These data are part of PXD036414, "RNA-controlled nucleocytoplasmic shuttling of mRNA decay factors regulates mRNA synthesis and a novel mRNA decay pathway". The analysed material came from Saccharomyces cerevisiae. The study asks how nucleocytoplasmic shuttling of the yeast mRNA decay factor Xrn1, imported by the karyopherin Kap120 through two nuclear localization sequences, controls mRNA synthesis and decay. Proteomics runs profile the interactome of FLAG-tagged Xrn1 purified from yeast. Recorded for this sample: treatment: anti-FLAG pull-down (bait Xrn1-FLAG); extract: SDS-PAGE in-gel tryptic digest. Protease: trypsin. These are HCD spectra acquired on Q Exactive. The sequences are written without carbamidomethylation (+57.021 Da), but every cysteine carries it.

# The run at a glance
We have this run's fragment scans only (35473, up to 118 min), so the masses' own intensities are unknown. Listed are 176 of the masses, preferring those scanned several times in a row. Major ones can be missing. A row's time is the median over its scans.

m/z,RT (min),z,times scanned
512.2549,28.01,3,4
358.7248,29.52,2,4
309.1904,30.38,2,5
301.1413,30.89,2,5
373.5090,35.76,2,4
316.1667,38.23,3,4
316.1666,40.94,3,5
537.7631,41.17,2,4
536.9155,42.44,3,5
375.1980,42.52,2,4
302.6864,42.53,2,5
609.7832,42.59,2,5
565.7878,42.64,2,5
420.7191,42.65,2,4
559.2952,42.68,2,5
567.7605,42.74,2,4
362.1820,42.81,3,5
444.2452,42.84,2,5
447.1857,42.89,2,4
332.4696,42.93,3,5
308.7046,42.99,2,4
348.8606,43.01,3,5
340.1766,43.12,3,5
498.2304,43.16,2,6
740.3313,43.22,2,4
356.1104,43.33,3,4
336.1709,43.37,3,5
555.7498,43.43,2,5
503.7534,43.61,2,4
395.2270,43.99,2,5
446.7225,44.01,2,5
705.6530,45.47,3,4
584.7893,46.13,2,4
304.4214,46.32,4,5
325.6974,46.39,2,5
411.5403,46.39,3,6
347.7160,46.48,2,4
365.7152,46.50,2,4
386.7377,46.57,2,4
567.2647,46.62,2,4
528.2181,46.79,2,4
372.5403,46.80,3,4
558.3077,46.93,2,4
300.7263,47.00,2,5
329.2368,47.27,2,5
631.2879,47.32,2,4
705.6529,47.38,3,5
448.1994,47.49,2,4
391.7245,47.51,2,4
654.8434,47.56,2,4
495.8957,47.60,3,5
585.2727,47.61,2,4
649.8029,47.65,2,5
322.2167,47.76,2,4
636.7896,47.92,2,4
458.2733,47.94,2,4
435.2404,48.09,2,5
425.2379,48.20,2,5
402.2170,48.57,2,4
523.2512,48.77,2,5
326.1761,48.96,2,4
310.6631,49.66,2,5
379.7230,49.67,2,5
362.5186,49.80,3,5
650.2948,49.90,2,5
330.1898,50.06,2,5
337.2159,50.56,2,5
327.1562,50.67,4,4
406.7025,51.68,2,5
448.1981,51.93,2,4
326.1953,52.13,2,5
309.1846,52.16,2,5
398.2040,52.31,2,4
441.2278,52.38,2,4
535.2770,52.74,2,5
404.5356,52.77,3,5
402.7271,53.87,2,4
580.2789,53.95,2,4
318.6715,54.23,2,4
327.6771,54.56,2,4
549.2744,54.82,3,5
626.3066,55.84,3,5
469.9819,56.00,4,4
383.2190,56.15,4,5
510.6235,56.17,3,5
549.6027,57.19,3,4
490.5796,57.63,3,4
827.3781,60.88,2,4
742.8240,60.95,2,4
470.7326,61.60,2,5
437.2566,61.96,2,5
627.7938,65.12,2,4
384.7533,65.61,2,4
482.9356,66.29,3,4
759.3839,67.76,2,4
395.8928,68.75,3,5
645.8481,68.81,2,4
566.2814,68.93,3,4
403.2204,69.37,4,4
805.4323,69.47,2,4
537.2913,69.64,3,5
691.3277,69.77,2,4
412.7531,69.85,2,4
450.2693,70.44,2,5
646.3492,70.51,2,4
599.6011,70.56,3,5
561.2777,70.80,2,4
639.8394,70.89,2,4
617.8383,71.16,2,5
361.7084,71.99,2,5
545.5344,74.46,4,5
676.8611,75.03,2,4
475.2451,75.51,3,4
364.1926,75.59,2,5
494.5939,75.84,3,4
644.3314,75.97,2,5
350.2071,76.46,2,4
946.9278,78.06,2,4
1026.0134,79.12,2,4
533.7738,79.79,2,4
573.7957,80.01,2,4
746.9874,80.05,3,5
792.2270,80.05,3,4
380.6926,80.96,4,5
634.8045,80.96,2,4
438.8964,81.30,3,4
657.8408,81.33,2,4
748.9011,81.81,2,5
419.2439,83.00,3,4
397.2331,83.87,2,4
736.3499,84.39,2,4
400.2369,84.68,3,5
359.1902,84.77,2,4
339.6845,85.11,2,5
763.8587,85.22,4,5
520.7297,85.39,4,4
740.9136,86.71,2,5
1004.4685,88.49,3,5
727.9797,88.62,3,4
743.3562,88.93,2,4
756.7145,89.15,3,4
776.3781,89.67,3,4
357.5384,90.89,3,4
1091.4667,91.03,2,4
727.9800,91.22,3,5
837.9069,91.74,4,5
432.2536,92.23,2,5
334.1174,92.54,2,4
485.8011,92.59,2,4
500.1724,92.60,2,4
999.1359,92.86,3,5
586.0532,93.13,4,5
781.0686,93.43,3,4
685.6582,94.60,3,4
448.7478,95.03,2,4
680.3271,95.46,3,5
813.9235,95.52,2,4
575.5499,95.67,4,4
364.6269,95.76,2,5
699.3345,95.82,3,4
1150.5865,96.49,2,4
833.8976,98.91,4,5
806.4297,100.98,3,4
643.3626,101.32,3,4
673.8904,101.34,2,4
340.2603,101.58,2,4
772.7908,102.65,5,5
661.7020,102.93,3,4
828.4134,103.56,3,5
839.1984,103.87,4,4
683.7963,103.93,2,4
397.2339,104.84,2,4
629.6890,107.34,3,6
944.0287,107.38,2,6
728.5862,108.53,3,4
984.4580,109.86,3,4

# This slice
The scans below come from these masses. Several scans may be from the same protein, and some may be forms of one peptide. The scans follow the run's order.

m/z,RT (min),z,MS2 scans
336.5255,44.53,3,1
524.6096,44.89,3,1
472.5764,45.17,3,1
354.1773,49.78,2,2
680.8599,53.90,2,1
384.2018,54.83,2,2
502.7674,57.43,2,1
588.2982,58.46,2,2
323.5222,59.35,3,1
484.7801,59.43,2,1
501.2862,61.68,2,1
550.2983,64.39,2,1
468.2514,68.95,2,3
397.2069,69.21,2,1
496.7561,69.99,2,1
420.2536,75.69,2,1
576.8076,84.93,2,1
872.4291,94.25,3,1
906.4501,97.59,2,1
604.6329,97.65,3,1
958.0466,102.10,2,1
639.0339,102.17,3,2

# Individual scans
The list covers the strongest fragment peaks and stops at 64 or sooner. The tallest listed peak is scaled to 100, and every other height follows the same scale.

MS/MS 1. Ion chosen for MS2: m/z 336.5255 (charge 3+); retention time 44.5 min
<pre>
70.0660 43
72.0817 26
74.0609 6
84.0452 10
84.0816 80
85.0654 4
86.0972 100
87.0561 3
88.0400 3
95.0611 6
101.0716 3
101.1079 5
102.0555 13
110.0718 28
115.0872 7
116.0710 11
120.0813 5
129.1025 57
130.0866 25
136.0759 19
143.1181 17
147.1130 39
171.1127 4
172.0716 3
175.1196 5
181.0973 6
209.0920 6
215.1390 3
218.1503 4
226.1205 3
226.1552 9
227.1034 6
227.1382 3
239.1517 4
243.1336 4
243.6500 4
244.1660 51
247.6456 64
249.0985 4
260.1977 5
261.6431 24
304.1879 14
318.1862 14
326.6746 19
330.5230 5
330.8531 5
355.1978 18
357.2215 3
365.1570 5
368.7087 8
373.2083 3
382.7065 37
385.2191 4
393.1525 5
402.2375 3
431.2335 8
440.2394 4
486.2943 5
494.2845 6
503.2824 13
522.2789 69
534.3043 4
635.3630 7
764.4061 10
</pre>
Sequences that fit:
1. VREHIEPK, probability 99%
Protein: Leucine--tRNA ligase, cytoplasmic (CDC60, P26637)
Labelled peaks: 86.0972 (Imm-L/I), 84.0816 (Imm-K-NH3), 522.2789 (b4), 129.1025 (y1-H2O), 244.1660 (y2), 70.0660 (Imm-P), 147.1130 (y1), 382.7065 (b6^2), 110.0718 (Imm-H), 72.0817 (Imm-V), 130.0866 (y1-NH3), 261.6431 (b4^2), 355.1978 (y3-H2O), 318.1862 (b5^2), 102.0555 (Imm-E), 764.4061 (b6), 84.0452 (Imm-E-H2O), 226.1552 (y2-H2O), 431.2335 (b7^2), 635.3630 (b5), 494.2845 (a4), 74.0609 (y1^2), 209.0920 (internal EP-H2O), 227.1034 (internal EP), 330.5230 (precursor-H2O^3), 486.2943 (y4), 330.8531 (precursor-NH3^3), 101.1079 (Imm-K), 385.2191 (b3), 239.1517 (b2-NH3), 243.1336 (internal IE), 243.6500 (y4^2), 215.1390 (internal IE-CO), 227.1382 (y2-NH3), 357.2215 (a3), 373.2083 (y3)

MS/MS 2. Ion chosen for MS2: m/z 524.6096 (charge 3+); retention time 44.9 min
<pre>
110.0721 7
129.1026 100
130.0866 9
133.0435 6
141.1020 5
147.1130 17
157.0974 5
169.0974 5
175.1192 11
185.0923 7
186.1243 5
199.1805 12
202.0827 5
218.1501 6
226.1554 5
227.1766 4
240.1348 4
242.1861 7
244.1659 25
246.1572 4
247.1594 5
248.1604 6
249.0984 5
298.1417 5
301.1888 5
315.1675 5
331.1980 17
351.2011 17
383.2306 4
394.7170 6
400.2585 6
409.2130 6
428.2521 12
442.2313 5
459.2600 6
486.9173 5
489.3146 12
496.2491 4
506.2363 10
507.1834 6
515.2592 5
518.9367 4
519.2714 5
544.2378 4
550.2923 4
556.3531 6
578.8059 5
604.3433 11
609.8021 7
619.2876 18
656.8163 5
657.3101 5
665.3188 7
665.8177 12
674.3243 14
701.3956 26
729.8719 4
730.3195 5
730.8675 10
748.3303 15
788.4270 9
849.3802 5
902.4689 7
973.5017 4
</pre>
Sequences that fit:
1. LKDNQANSPDSVKR, probability 99%
Protein: Endonuclease CUE2 (CUE2, P36075)
Labelled peaks: 701.3956 (y6), 351.2011 (y6^2), 665.8177 (y12^2), 489.3146 (y4), 604.3433 (y5), 175.1192 (y1), 788.4270 (y7), 902.4689 (y8), 242.1861 (b2), 394.7170 (y7^2), 519.2714 (precursor-NH3^3 isotope), 657.3101 (y12-NH3^2), 486.9173 (y13^3), 656.8163 (y12-H2O^2), 518.9367 (precursor-NH3^3), 973.5017 (y9), 729.8719 (y13^2)

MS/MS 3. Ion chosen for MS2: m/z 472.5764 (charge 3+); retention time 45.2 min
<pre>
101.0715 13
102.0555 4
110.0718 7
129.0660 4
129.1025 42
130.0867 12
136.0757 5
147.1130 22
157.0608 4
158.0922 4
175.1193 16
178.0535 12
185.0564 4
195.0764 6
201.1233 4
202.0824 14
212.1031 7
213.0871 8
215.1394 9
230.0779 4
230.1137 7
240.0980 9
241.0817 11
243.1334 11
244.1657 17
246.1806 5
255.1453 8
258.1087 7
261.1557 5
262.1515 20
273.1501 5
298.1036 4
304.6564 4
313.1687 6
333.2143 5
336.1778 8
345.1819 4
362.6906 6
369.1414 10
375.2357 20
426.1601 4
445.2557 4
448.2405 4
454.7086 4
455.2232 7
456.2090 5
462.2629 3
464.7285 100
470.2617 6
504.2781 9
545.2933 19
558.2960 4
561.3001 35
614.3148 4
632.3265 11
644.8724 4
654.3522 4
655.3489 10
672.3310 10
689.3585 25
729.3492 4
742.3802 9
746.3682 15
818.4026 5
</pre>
Relative to scan 2, this peptide measures about 156.10 Da lighter. Moved by the same mass, divided by the ion's charge: scan 2's y4 to 333.2143 (y3 here), y5 to 448.2405 (y4 here), y6 to 545.2933 (y5 here), y6^2 to 273.1501 (y5^2 here), y7 to 632.3265 (y6 here).
Sequences that fit:
1. LKDNQANSPDSVK, probability 99%
Protein: Endonuclease CUE2 (CUE2, P36075)
Labelled peaks: 129.1025 (y1-H2O), 147.1130 (y1), 545.2933 (y5), 746.3682 (y7), 101.0715 (Imm-Q), 130.0867 (y1-NH3), 632.3265 (y6), 273.1501 (y5^2), 333.2143 (y3), 246.1806 (y2), 448.2405 (y4), 614.3148 (y6-H2O)

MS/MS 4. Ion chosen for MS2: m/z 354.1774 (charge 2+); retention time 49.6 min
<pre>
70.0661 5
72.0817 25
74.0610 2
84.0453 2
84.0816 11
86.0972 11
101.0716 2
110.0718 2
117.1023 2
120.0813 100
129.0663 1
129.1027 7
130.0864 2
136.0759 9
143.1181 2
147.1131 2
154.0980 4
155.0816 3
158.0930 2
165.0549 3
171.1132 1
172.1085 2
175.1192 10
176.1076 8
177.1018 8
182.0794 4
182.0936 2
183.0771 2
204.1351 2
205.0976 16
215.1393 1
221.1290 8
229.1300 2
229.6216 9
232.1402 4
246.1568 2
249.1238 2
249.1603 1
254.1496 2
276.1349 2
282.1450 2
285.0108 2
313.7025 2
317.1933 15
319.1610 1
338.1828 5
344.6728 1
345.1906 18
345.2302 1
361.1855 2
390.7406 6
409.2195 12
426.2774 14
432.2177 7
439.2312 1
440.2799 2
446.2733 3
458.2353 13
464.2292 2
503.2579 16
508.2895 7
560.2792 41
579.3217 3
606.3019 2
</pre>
Sequences that fit:
1. FGADAAR, probability 99%
Protein: Leucine--tRNA ligase, cytoplasmic (CDC60, P26637)
Labelled peaks: 120.0813 (Imm-F), 560.2792 (y6), 205.0976 (b2), 503.2579 (y5), 317.1933 (y3), 175.1192 (y1), 177.1018 (a2), 432.2177 (y4), 246.1568 (y2), 229.1300 (y2-NH3), 276.1349 (b3), 158.0930 (y1-NH3), 101.0716 (internal GA-CO), 129.0663 (internal GA)

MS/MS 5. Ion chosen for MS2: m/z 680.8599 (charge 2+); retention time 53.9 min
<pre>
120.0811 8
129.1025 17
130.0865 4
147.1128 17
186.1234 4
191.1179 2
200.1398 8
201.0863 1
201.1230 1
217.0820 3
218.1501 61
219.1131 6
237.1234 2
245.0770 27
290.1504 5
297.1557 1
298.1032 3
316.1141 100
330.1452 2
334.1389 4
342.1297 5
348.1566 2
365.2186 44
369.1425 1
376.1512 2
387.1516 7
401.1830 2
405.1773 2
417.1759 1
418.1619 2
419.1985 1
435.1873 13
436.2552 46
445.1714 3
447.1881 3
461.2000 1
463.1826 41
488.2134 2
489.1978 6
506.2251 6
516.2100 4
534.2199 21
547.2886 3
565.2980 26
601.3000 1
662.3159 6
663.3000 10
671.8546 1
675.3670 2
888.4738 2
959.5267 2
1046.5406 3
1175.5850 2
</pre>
Sequences that fit:
1. GKESANVAQESLK, probability 90%
Protein: Endonuclease CUE2 (CUE2, P36075)
Labelled peaks: 129.1025 (y1-H2O), 147.1128 (y1), 130.0865 (y1-NH3), 186.1234 (b2), 1046.5406 (y10), 1175.5850 (y11), 888.4738 (y8), 675.3670 (y6), 959.5267 (y9), 671.8546 (precursor-H2O^2), 297.1557 (b3-H2O)

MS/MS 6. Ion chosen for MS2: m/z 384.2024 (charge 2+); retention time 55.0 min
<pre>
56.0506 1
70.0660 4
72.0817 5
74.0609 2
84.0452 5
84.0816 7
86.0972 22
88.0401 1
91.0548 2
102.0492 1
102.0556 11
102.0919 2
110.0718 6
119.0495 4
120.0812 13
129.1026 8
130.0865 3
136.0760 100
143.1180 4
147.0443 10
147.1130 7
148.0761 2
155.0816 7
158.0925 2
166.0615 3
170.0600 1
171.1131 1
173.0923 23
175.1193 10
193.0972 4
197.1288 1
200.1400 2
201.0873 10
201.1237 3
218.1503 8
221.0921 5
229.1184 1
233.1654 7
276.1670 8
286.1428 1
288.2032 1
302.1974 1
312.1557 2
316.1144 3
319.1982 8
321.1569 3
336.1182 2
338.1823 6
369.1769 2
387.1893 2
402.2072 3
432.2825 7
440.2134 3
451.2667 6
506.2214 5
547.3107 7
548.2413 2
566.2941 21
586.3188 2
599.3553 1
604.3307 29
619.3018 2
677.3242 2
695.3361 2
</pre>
Sequences that fit:
1. YGDLTAK, probability 99%
Protein: Leucine--tRNA ligase, cytoplasmic (CDC60, P26637)
Labelled peaks: 136.0760 (Imm-Y), 604.3307 (y6), 173.0923 (internal TA), 86.0972 (Imm-L/I), 129.1026 (y1-H2O), 218.1503 (y2), 319.1982 (y3), 432.2825 (y4), 547.3107 (y5), 84.0816 (Imm-K-NH3), 147.1130 (y1), 155.0816 (internal TA-H2O), 221.0921 (b2), 193.0972 (a2), 130.0865 (y1-NH3), 201.1237 (y2-NH3), 336.1182 (b3), 387.1893 (internal GDLT), 74.0609 (Imm-T), 586.3188 (y6-H2O), 200.1400 (y2-H2O), 286.1428 (internal GDL), 88.0401 (Imm-D), 229.1184 (internal DL)

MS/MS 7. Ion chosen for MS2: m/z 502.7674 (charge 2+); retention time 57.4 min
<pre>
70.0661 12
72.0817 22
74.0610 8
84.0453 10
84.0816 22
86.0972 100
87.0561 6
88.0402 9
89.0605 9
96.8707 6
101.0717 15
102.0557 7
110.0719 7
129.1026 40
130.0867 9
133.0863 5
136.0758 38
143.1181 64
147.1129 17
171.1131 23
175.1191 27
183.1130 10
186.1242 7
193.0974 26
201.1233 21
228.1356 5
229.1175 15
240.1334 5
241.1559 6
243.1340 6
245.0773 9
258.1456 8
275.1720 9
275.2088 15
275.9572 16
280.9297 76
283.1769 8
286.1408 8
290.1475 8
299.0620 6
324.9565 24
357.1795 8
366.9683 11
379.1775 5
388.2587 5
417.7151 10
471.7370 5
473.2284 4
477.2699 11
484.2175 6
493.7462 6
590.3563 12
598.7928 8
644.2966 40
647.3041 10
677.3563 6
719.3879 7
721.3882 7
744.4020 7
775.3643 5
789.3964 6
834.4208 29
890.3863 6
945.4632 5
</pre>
Sequences that fit:
1. GLDELSDKK, probability 99%
Protein: Tricalbin-2 (TCB2, P48231)
Labelled peaks: 86.0972 (Imm-L/I), 143.1181 (a2), 129.1026 (y1-H2O), 834.4208 (y7), 171.1131 (b2), 84.0816 (Imm-K-NH3), 147.1129 (y1), 275.2088 (y2), 590.3563 (y5), 477.2699 (y4), 84.0453 (Imm-E-H2O), 417.7151 (y7^2), 88.0402 (Imm-D), 130.0867 (y1-NH3), 286.1408 (b3), 258.1456 (a3), 102.0557 (Imm-E), 719.3879 (y6)

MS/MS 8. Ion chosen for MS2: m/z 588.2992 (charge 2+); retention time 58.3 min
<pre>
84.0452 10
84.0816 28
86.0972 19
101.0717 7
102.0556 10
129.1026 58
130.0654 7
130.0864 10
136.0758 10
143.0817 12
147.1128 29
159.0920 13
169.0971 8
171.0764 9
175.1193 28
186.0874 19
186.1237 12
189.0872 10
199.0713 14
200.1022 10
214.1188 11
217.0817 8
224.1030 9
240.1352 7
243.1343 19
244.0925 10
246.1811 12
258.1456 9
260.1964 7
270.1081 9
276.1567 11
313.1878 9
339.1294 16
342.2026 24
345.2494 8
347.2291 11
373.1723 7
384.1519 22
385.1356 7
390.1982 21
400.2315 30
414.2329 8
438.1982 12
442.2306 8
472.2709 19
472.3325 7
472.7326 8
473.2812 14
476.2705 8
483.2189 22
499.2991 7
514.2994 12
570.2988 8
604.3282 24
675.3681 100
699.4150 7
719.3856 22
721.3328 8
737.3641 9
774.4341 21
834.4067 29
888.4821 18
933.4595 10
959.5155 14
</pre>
Compared with scan 5, this peptide measures about 185.12 Da lighter. The peaks in common include scan 5's y1, y6, y8 and y9.
Sequences that fit:
1. ESANVAQESLK, probability 99%
Protein: Endonuclease CUE2 (CUE2, P36075)
Labelled peaks: 675.3681 (y6), 129.1026 (y1-H2O), 147.1128 (y1), 84.0816 (Imm-K-NH3), 604.3282 (y5), 384.1519 (b4-H2O), 483.2189 (b5-H2O), 774.4341 (y7), 86.0972 (Imm-L/I), 888.4821 (y8), 199.0713 (b2-H2O), 959.5155 (y9), 347.2291 (y3), 84.0452 (Imm-E-H2O), 130.0864 (y1-NH3), 189.0872 (a2), 102.0556 (a1), 270.1081 (b3-H2O), 217.0817 (b2), 476.2705 (y4), 260.1964 (y2), 101.0717 (Imm-Q), 385.1356 (b4-NH3)

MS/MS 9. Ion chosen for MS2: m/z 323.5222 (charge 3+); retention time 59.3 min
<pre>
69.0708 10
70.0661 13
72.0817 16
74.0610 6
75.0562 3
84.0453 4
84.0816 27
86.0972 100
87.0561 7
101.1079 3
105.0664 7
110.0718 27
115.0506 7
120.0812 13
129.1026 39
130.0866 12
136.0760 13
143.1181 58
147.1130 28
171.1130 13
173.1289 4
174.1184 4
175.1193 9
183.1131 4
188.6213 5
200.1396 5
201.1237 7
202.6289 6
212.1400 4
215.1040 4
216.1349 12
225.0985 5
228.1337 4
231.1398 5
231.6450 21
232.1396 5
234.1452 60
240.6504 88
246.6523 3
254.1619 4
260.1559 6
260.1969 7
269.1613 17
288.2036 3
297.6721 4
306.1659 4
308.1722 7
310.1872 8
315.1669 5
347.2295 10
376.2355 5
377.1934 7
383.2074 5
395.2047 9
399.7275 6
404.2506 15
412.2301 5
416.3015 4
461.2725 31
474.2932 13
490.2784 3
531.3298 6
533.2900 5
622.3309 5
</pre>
Sequences that fit:
1. GIHSIGGISK, probability 99%
Protein: Endonuclease CUE2 (CUE2, P36075)
Labelled peaks: 86.0972 (Imm-L/I), 234.1452 (y2), 143.1181 (a2), 129.1026 (y1-H2O), 461.2725 (y5), 147.1130 (y1), 84.0816 (Imm-K-NH3), 110.0718 (Imm-H), 404.2506 (y4), 171.1130 (b2), 216.1349 (y2-H2O), 130.0866 (y1-NH3), 347.2295 (y3), 395.2047 (b4), 115.0506 (internal GG), 201.1237 (internal SI), 308.1722 (b3), 87.0561 (internal GG-CO), 377.1934 (b4-H2O), 399.7275 (y8^2), 74.0610 (y1^2), 202.6289 (y4^2), 231.1398 (y5^2), 622.3309 (b7), 225.0985 (internal HS), 315.1669 (internal SIGG), 173.1289 (internal SI-CO), 174.1184 (y3^2), 183.1131 (internal SI-H2O), 228.1337 (internal IGG), 101.1079 (Imm-K), 490.2784 (b5-H2O)

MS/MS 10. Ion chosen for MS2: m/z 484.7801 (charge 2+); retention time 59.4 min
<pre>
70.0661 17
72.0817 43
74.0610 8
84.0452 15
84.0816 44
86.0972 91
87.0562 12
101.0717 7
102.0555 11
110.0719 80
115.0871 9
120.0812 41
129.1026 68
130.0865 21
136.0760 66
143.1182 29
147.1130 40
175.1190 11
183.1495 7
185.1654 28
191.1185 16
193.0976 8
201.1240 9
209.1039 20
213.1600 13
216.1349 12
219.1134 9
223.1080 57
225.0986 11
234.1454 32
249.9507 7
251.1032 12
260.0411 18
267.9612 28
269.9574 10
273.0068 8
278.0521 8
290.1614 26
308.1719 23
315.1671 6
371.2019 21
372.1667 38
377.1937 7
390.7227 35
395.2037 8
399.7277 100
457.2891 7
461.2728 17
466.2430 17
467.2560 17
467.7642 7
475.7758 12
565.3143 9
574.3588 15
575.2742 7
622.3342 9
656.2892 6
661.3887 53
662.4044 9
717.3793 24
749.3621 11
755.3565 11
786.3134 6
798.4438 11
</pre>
The same neutral mass as scan 9, at another charge and at about the same time. Recurring here: scan 9's b3, b4, b7, y1, y2, y5 and y8^2.
Sequences that fit:
1. GIHSIGGISK, probability 99%
Protein: Endonuclease CUE2 (CUE2, P36075)
Labelled peaks: 399.7277 (y8^2), 86.0972 (Imm-L/I), 110.0719 (Imm-H), 129.1026 (y1-H2O), 661.3887 (y7), 84.0816 (Imm-K-NH3), 147.1130 (y1), 390.7227 (y8-H2O^2), 234.1454 (y2), 143.1182 (a2), 290.1614 (b3-H2O), 308.1719 (b3), 130.0865 (y1-NH3), 461.2728 (y5), 574.3588 (y6), 216.1349 (y2-H2O), 475.7758 (precursor-H2O^2), 798.4438 (y8), 225.0986 (internal HS), 201.1240 (internal SI), 622.3342 (b7), 565.3143 (b6), 395.2037 (b4), 377.1937 (b4-H2O), 315.1671 (internal SIGG)

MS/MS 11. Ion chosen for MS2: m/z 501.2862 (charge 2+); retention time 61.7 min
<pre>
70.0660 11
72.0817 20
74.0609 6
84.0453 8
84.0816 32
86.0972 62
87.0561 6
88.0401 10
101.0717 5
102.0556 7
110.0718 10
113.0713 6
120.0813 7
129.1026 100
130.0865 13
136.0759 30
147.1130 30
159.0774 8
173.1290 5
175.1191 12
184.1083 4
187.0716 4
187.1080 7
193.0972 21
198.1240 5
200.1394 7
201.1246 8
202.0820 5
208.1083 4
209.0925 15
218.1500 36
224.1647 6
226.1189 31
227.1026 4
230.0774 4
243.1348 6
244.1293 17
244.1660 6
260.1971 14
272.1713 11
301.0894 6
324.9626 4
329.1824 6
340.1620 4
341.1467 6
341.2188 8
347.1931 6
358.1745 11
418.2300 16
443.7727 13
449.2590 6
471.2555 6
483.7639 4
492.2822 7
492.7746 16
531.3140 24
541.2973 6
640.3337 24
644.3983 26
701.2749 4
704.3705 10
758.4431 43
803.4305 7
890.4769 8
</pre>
Sequences that fit:
1. DKNLLAEAK, probability 99%
Protein: Leucine--tRNA ligase, cytoplasmic (CDC60, P26637)
Labelled peaks: 129.1026 (y1-H2O), 86.0972 (Imm-L/I), 758.4431 (y7), 218.1500 (y2), 84.0816 (Imm-K-NH3), 226.1189 (b2-H2O), 147.1130 (y1), 644.3983 (y6), 531.3140 (y5), 244.1293 (b2), 418.2300 (y4), 492.7746 (precursor-NH3^2), 443.7727 (y8^2), 130.0865 (y1-NH3), 358.1745 (b3), 88.0401 (a1), 84.0453 (Imm-E-H2O), 341.2188 (internal NLL), 201.1246 (y2-NH3), 492.2822 (precursor-H2O^2), 200.1394 (y2-H2O), 102.0556 (Imm-E), 347.1931 (y3), 87.0561 (Imm-N), 341.1467 (b3-NH3), 329.1824 (y3-H2O), 471.2555 (b4), 340.1620 (b3-H2O), 227.1026 (b2-NH3)

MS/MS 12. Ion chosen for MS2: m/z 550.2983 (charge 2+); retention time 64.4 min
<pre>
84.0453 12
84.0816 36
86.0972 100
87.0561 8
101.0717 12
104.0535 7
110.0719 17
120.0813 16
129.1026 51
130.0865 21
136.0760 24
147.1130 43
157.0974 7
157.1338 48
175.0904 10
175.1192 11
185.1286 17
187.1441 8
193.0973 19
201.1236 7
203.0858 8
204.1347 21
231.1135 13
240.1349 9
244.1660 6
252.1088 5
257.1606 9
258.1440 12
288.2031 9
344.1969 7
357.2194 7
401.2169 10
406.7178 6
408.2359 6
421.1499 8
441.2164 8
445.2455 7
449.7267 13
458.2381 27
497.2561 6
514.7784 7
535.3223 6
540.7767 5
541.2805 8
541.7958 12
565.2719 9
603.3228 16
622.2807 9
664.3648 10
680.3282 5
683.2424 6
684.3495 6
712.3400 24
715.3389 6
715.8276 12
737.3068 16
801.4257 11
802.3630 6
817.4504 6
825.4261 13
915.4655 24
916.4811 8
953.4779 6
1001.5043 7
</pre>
Sequences that fit:
1. AINHEFLQK, probability 99%
Protein: Endonuclease CUE2 (CUE2, P36075)
Labelled peaks: 86.0972 (Imm-L/I), 129.1026 (y1-H2O), 157.1338 (a2), 147.1130 (y1), 84.0816 (Imm-K-NH3), 458.2381 (y7^2), 915.4655 (y7), 712.3400 (b6), 130.0865 (y1-NH3), 110.0719 (Imm-H), 185.1286 (b2), 120.0813 (Imm-F), 825.4261 (b7), 449.7267 (y7-NH3^2), 258.1440 (y2-NH3), 84.0453 (Imm-E-H2O), 101.0717 (Imm-Q), 801.4257 (y6), 664.3648 (y5), 401.2169 (y6^2), 257.1606 (y2-H2O), 565.2719 (b5), 87.0561 (Imm-N), 514.7784 (y8^2), 535.3223 (y4), 684.3495 (a6), 953.4779 (b8), 252.1088 (internal NH)

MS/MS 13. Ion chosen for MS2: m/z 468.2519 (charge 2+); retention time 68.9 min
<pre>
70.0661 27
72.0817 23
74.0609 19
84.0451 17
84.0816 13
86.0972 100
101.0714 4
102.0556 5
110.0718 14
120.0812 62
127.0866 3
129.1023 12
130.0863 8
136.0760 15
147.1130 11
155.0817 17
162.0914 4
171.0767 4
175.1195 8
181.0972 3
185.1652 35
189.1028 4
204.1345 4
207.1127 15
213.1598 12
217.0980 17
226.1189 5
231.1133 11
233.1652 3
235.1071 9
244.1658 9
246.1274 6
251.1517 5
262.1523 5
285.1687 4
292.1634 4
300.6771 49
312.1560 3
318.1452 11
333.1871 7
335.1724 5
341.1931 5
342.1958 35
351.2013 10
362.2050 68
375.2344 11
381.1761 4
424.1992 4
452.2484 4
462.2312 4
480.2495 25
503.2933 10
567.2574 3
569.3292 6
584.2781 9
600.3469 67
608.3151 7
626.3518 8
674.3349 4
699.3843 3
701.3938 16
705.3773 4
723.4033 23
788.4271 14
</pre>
Sequences that fit:
1. FSTPQISR, probability 99%
Protein: Endonuclease CUE2 (CUE2, P36075)
Labelled peaks: 86.0972 (Imm-L/I), 600.3469 (y5), 120.0812 (Imm-F), 300.6771 (y5^2), 342.1958 (y6-H2O^2), 70.0661 (Imm-P), 74.0609 (Imm-T), 84.0451 (Imm-Q-NH3), 217.0980 (b2-H2O), 701.3938 (y6), 207.1127 (a2), 788.4271 (y7), 375.2344 (y3), 318.1452 (b3-H2O), 351.2013 (y6^2), 503.2933 (y4), 235.1071 (b2), 175.1195 (y1), 226.1189 (internal PQ), 262.1523 (y2), 101.0714 (Imm-Q), 292.1634 (y5-NH3^2)

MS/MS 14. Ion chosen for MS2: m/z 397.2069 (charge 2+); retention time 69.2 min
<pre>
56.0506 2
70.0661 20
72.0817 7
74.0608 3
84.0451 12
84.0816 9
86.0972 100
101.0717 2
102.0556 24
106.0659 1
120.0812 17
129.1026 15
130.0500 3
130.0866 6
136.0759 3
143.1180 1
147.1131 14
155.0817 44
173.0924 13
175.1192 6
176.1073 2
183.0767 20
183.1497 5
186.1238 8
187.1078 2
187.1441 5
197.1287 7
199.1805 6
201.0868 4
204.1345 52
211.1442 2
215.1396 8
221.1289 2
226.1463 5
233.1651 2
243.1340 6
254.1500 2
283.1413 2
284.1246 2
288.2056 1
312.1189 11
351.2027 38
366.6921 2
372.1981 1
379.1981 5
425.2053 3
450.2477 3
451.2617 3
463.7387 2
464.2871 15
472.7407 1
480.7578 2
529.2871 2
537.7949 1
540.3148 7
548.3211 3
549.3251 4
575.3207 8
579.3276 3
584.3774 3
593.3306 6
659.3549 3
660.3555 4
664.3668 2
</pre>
Sequences that fit:
1. EAELFGK, probability 99%
Protein: Leucine--tRNA ligase, cytoplasmic (CDC60, P26637)
Labelled peaks: 86.0972 (Imm-L/I), 204.1345 (y2), 351.2027 (y3), 102.0556 (a1), 183.0767 (b2-H2O), 120.0812 (Imm-F), 464.2871 (y4), 129.1026 (y1-H2O), 147.1131 (y1), 173.0924 (a2), 84.0451 (Imm-E-H2O), 312.1189 (b3-H2O), 84.0816 (Imm-K-NH3), 575.3207 (y5-H2O), 186.1238 (y2-H2O), 215.1396 (internal EL-CO), 130.0866 (y1-NH3), 593.3306 (y5), 243.1340 (internal EL), 201.0868 (b2), 425.2053 (b4-H2O), 187.1078 (y2-NH3), 664.3668 (y6)

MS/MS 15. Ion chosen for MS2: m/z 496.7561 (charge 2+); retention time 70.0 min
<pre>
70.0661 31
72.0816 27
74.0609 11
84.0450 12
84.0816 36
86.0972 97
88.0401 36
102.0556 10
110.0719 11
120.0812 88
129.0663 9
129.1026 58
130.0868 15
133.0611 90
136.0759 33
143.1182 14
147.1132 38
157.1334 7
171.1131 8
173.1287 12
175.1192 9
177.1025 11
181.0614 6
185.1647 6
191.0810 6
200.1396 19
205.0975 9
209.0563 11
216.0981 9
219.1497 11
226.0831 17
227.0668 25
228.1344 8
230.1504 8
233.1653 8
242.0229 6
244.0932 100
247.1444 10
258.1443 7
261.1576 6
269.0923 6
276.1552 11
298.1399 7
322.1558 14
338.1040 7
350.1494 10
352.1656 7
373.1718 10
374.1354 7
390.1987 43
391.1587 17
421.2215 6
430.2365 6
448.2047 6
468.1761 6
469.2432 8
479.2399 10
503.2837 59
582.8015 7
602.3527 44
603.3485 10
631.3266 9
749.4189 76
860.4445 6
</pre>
Sequences that fit:
1. DQFVINEK, probability 99%
Protein: Endonuclease CUE2 (CUE2, P36075)
Labelled peaks: 244.0932 (b2), 86.0972 (Imm-L/I), 120.0812 (Imm-F), 749.4189 (y6), 503.2837 (y4), 129.1026 (y1-H2O), 602.3527 (y5), 390.1987 (y3), 147.1132 (y1), 84.0816 (Imm-K-NH3), 88.0401 (a1), 72.0816 (Imm-V), 227.0668 (b2-NH3), 200.1396 (internal IN-CO), 226.0831 (b2-H2O), 391.1587 (b3), 130.0868 (y1-NH3), 84.0450 (Imm-E-H2O), 276.1552 (y2), 219.1497 (internal FV-CO), 247.1444 (internal FV), 373.1718 (y3-NH3), 102.0556 (Imm-E), 216.0981 (a2), 228.1344 (internal IN), 374.1354 (b3-NH3), 258.1443 (y2-H2O), 430.2365 (y7-H2O^2), 860.4445 (y7-NH3)

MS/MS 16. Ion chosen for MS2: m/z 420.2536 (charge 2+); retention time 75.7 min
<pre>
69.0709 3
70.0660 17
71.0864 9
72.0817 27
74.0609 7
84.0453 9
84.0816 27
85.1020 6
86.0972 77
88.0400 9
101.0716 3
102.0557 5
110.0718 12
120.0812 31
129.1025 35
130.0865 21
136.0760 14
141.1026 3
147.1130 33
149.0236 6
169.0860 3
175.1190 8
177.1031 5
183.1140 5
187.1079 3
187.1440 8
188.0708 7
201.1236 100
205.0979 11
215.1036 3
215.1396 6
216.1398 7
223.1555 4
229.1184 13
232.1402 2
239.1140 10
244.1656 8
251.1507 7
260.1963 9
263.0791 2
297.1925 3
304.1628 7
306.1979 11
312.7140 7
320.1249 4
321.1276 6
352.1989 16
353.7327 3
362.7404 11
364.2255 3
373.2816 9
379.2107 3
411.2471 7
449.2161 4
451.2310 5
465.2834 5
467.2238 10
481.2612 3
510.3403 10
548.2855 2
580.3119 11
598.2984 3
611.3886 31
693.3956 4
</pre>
Sequences that fit:
1. DLTHILK, probability 99%
Protein: NET1-associated nuclear protein 1 (NAN1, Q02931)
Labelled peaks: 201.1236 (a2), 86.0972 (Imm-L/I), 129.1025 (y1-H2O), 147.1130 (y1), 611.3886 (y5), 84.0816 (Imm-K-NH3), 130.0865 (y1-NH3), 352.1989 (internal LTH), 229.1184 (b2), 110.0718 (Imm-H), 362.7404 (y6^2), 580.3119 (b5), 306.1979 (y5^2), 239.1140 (internal TH), 510.3403 (y4), 467.2238 (b4), 88.0400 (a1), 260.1963 (y2), 373.2816 (y3), 187.1440 (internal LT-CO), 411.2471 (precursor-H2O^2), 251.1507 (internal HI), 74.0609 (Imm-T), 215.1396 (internal LT), 465.2834 (internal LTHI), 449.2161 (b4-H2O), 223.1555 (internal HI-CO), 693.3956 (b6), 297.1925 (y5-H2O^2), 353.7327 (y6-H2O^2)

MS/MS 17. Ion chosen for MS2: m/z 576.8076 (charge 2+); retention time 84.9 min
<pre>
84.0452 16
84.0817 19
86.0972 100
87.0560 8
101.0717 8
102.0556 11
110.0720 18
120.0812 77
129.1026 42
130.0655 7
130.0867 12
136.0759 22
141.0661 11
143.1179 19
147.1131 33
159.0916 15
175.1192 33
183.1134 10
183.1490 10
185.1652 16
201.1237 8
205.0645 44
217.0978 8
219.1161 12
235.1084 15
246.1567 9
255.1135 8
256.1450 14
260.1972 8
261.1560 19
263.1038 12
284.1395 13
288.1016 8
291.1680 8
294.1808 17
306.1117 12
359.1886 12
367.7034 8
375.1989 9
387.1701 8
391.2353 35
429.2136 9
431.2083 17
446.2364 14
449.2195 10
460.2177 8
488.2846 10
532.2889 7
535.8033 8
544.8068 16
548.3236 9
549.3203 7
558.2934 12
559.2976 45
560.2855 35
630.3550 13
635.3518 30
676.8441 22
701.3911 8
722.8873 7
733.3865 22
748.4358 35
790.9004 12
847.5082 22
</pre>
Sequences that fit:
1. M[Oxidation]GTVIFNLNK, probability 99%
Protein: Tricalbin-2 (TCB2, P48231)
Labelled peaks: 86.0972 (Imm-L/I), 120.0812 (Imm-F), 205.0645 (b2), 129.1026 (y1-H2O), 748.4358 (y6), 147.1131 (y1), 635.3518 (y5), 847.5082 (y7), 261.1560 (y2), 84.0817 (Imm-K-NH3), 544.8068 (precursor-CH4SO^2), 130.0867 (y1-NH3), 306.1117 (b3), 141.0661 (b2-CH4SO), 488.2846 (y4), 87.0560 (Imm-N), 288.1016 (b3-H2O), 387.1701 (b4-H2O)

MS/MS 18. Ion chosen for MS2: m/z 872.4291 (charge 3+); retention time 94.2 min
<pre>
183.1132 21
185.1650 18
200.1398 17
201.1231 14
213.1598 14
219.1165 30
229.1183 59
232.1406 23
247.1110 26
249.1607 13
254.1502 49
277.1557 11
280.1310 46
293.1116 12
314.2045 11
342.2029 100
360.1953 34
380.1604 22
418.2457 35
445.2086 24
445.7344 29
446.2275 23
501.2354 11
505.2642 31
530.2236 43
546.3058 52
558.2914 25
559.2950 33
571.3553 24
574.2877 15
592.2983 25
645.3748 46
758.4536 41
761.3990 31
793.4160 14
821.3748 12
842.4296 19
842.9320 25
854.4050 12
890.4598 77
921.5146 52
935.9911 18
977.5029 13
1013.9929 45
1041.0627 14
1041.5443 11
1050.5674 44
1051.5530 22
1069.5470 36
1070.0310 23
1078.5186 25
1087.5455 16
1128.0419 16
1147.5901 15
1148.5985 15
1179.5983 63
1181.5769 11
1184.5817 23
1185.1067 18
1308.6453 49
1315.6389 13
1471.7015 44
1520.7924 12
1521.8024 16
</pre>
Sequences that fit:
1. M[Oxidation]VLVEPEDWAIEDENEKPLVSR via the M+1 peak, probability 85%
Protein: ATP-dependent DNA helicase PIF1 (PIF1, P07271)
Labelled peaks: 1013.9929 (y17^2), 360.1953 (b3), 219.1165 (a2), 247.1110 (b2), 1078.5186 (y18^2), 571.3553 (y5), 1184.5817 (y20^2), 183.1132 (b2-CH4SO), 1128.0419 (y19^2), 1315.6389 (y11)

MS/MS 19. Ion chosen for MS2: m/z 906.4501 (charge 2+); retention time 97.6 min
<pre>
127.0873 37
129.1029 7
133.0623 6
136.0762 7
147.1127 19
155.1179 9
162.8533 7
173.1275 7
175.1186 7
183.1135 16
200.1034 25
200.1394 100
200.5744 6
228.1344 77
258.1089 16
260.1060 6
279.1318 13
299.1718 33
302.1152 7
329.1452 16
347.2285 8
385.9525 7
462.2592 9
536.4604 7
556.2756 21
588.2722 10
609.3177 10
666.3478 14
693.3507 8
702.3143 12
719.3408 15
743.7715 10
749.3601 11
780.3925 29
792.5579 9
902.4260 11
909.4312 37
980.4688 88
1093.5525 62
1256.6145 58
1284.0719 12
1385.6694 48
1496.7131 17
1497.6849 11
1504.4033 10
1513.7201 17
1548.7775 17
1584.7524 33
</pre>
Sequences that fit:
1. NIAQEYLAENGFDTVK, probability 99%
Protein: Endonuclease CUE2 (CUE2, P36075)
Labelled peaks: 200.1394 (a2), 980.4688 (y9), 228.1344 (b2), 1093.5525 (y10), 1256.6145 (y11), 1385.6694 (y12), 909.4312 (y8), 1584.7524 (y14), 299.1718 (b3), 780.3925 (y7), 200.1034 (internal AQ), 556.2756 (b5), 147.1127 (y1), 1513.7201 (y13), 258.1089 (internal QE), 329.1452 (internal AQE), 719.3408 (b6), 666.3478 (y6), 702.3143 (b6-NH3), 609.3177 (y5), 462.2592 (y4), 347.2285 (y3), 136.0762 (Imm-Y), 129.1029 (y1-H2O)

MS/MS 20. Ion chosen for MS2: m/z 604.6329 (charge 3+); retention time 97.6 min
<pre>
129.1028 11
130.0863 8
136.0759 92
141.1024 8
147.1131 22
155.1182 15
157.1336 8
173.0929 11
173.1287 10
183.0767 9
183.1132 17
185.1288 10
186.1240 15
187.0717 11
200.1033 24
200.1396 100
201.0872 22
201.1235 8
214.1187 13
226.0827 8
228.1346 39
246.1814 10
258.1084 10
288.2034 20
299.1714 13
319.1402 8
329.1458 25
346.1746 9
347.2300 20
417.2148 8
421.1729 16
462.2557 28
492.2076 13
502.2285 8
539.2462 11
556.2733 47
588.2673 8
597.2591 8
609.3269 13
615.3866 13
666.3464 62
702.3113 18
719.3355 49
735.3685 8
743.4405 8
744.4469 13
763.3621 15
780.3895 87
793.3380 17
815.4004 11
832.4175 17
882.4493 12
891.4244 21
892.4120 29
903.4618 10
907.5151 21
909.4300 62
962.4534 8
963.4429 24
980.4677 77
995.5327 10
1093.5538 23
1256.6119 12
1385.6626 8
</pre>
The same neutral mass as scan 19, in a different charge state and at about the same time. Shared peaks include that scan's y5, y6, y7, y8, y9, y10, y11 and y12.
Sequences that fit:
1. NIAQEYLAENGFDTVK, probability 99%
Protein: Endonuclease CUE2 (CUE2, P36075)
Labelled peaks: 200.1396 (a2), 136.0759 (Imm-Y), 780.3895 (y7), 980.4677 (y9), 666.3464 (y6), 909.4300 (y8), 719.3355 (b6), 556.2733 (b5), 228.1346 (b2), 892.4120 (y8-NH3), 462.2557 (y4), 329.1458 (internal AQE), 963.4429 (y9-NH3), 200.1033 (internal AQ), 1093.5538 (y10), 147.1131 (y1), 201.0872 (internal AE), 891.4244 (y8-H2O), 347.2300 (y3), 702.3113 (b6-NH3), 832.4175 (b7), 183.1132 (internal TV-H2O), 421.1729 (internal QEY), 763.3621 (y7-NH3), 492.2076 (internal AQEY), 299.1714 (b3), 609.3269 (y5), 1256.6119 (y11), 173.0929 (internal AE-CO), 129.1028 (y1-H2O), 815.4004 (b7-NH3), 539.2462 (b5-NH3), 258.1084 (internal QE), 173.1287 (internal TV-CO), 185.1288 (internal IA), 246.1814 (y2), 903.4618 (b8), 183.0767 (internal AE-H2O), 319.1402 (internal NGF), 962.4534 (y9-H2O), 1385.6626 (y12), 201.1235 (internal TV), 157.1336 (internal IA-CO), 130.0863 (y1-NH3)

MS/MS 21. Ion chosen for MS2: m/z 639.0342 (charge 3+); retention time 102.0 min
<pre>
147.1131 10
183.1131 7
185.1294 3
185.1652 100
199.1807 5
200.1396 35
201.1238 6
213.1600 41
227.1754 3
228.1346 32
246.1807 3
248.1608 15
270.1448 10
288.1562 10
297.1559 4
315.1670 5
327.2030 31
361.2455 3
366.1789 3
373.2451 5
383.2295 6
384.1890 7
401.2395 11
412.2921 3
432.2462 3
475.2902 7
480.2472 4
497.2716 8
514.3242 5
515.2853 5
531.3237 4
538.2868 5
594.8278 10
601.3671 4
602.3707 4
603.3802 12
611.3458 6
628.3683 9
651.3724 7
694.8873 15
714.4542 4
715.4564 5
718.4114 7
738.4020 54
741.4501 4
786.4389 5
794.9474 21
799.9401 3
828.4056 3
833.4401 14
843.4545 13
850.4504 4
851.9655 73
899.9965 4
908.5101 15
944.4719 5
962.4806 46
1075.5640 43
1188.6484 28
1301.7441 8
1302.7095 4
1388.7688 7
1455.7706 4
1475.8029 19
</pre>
Sequences that fit:
1. VLNISSLLIEDDKNITK, probability 90%
Protein: Endonuclease CUE2 (CUE2, P36075)
Labelled peaks: 185.1652 (a2), 851.9655 (y15^2), 738.4020 (y13^2), 962.4806 (y8), 1075.5640 (y9), 213.1600 (b2), 200.1396 (internal LN-CO), 228.1346 (internal LN), 327.2030 (b3), 1188.6484 (y10), 794.9474 (y14^2), 1475.8029 (y13), 248.1608 (y2), 694.8873 (y12^2), 908.5101 (y16^2), 833.4401 (y7), 843.4545 (y15-NH3^2), 603.3802 (y5), 401.2395 (internal ISSL), 147.1131 (y1), 594.8278 (y10^2), 270.1448 (internal ISS-H2O), 288.1562 (internal ISS), 1301.7441 (y11), 1388.7688 (y12), 718.4114 (y6), 183.1131 (internal IS-H2O), 651.3724 (y11^2), 475.2902 (y4), 201.1238 (internal IS), 944.4719 (y8-H2O), 538.2868 (y9^2), 199.1807 (internal LL-CO), 315.1670 (internal NIS), 786.4389 (y14-NH3^2), 899.9965 (y16-NH3^2), 297.1559 (internal NIS-H2O), 361.2455 (y3), 227.1754 (internal LL)

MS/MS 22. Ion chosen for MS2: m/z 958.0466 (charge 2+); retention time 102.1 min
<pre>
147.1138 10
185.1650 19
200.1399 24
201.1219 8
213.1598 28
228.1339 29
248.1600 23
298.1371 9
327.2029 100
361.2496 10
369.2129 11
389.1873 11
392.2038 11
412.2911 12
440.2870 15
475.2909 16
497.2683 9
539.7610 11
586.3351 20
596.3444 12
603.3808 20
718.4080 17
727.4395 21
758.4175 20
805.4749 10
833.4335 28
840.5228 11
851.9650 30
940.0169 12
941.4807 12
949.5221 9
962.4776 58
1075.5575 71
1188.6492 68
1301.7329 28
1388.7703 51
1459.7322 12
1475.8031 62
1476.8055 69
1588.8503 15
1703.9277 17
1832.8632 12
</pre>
Same neutral mass as scan 21, at another charge and at about the same time. Shared peaks include scan 21's y7, y8, y9, y10, y11, y12, y13 and y15^2.
Sequences that fit:
1. VLNISSLLIEDDKNITK, probability 99%
Protein: Endonuclease CUE2 (CUE2, P36075)
Labelled peaks: 327.2029 (b3), 1075.5575 (y9), 1476.8055 (y13 isotope), 1188.6492 (y10), 1475.8031 (y13), 962.4776 (y8), 1388.7703 (y12), 851.9650 (y15^2), 228.1339 (internal LN), 833.4335 (y7), 213.1598 (b2), 1301.7329 (y11), 200.1399 (internal LN-CO), 248.1600 (y2), 727.4395 (b7), 603.3808 (y5), 185.1650 (a2), 718.4080 (y6), 475.2909 (y4), 1588.8503 (y14), 440.2870 (b4), 596.3444 (b6-H2O), 412.2911 (a4), 840.5228 (b8), 361.2496 (y3), 147.1138 (y1), 949.5221 (precursor-NH3^2), 201.1219 (internal IS)

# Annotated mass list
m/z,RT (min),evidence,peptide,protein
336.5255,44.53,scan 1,VREHIEPK,CDC60
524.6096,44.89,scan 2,LKDNQANSPDSVKR,CUE2
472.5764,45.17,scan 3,LKDNQANSPDSVK,CUE2
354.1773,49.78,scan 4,FGADAAR,CDC60
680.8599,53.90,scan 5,GKESANVAQESLK,CUE2
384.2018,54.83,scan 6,YGDLTAK,CDC60
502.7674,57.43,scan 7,GLDELSDKK,TCB2
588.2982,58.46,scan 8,ESANVAQESLK,CUE2
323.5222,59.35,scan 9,GIHSIGGISK,CUE2
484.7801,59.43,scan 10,GIHSIGGISK,CUE2
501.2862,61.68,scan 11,DKNLLAEAK,CDC60
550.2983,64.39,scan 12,AINHEFLQK,CUE2
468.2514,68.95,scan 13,FSTPQISR,CUE2
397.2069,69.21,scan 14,EAELFGK,CDC60
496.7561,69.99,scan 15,DQFVINEK,CUE2
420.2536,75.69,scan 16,DLTHILK,NAN1
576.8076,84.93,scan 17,M[Oxidation]GTVIFNLNK,TCB2
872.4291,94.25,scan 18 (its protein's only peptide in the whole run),M[Oxidation]VLVEPEDWAIEDENEKPLVSR via the M+1 peak,PIF1 (rests on one peptide)
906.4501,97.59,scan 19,NIAQEYLAENGFDTVK,CUE2
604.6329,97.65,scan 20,NIAQEYLAENGFDTVK,CUE2
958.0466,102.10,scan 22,VLNISSLLIEDDKNITK,CUE2
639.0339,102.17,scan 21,VLNISSLLIEDDKNITK,CUE2

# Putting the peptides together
- Scans 1, 4, 6, 11 and 14: 5 peptides of Leucine--tRNA ligase, cytoplasmic (CDC60, P26637). These scans cover residues 120-126, 453-459, 472-480, 747-753 and 982-989 of its 1090 residues.
- Scans 2, 3, 5, 8, 9, 10, 12, 13, 15, 19, 20, 21 and 22: 10 peptides of Endonuclease CUE2 (CUE2, P36075). These scans cover residues 77-84, 102-115, 141-156, 206-218, 247-255, 267-283, 306-313 and 403-412 of its 443 residues.
- Scans 7 and 17: 2 peptides of Tricalbin-2 (TCB2, P48231). These scans cover residues 459-468 and 532-540 of its 1178 residues.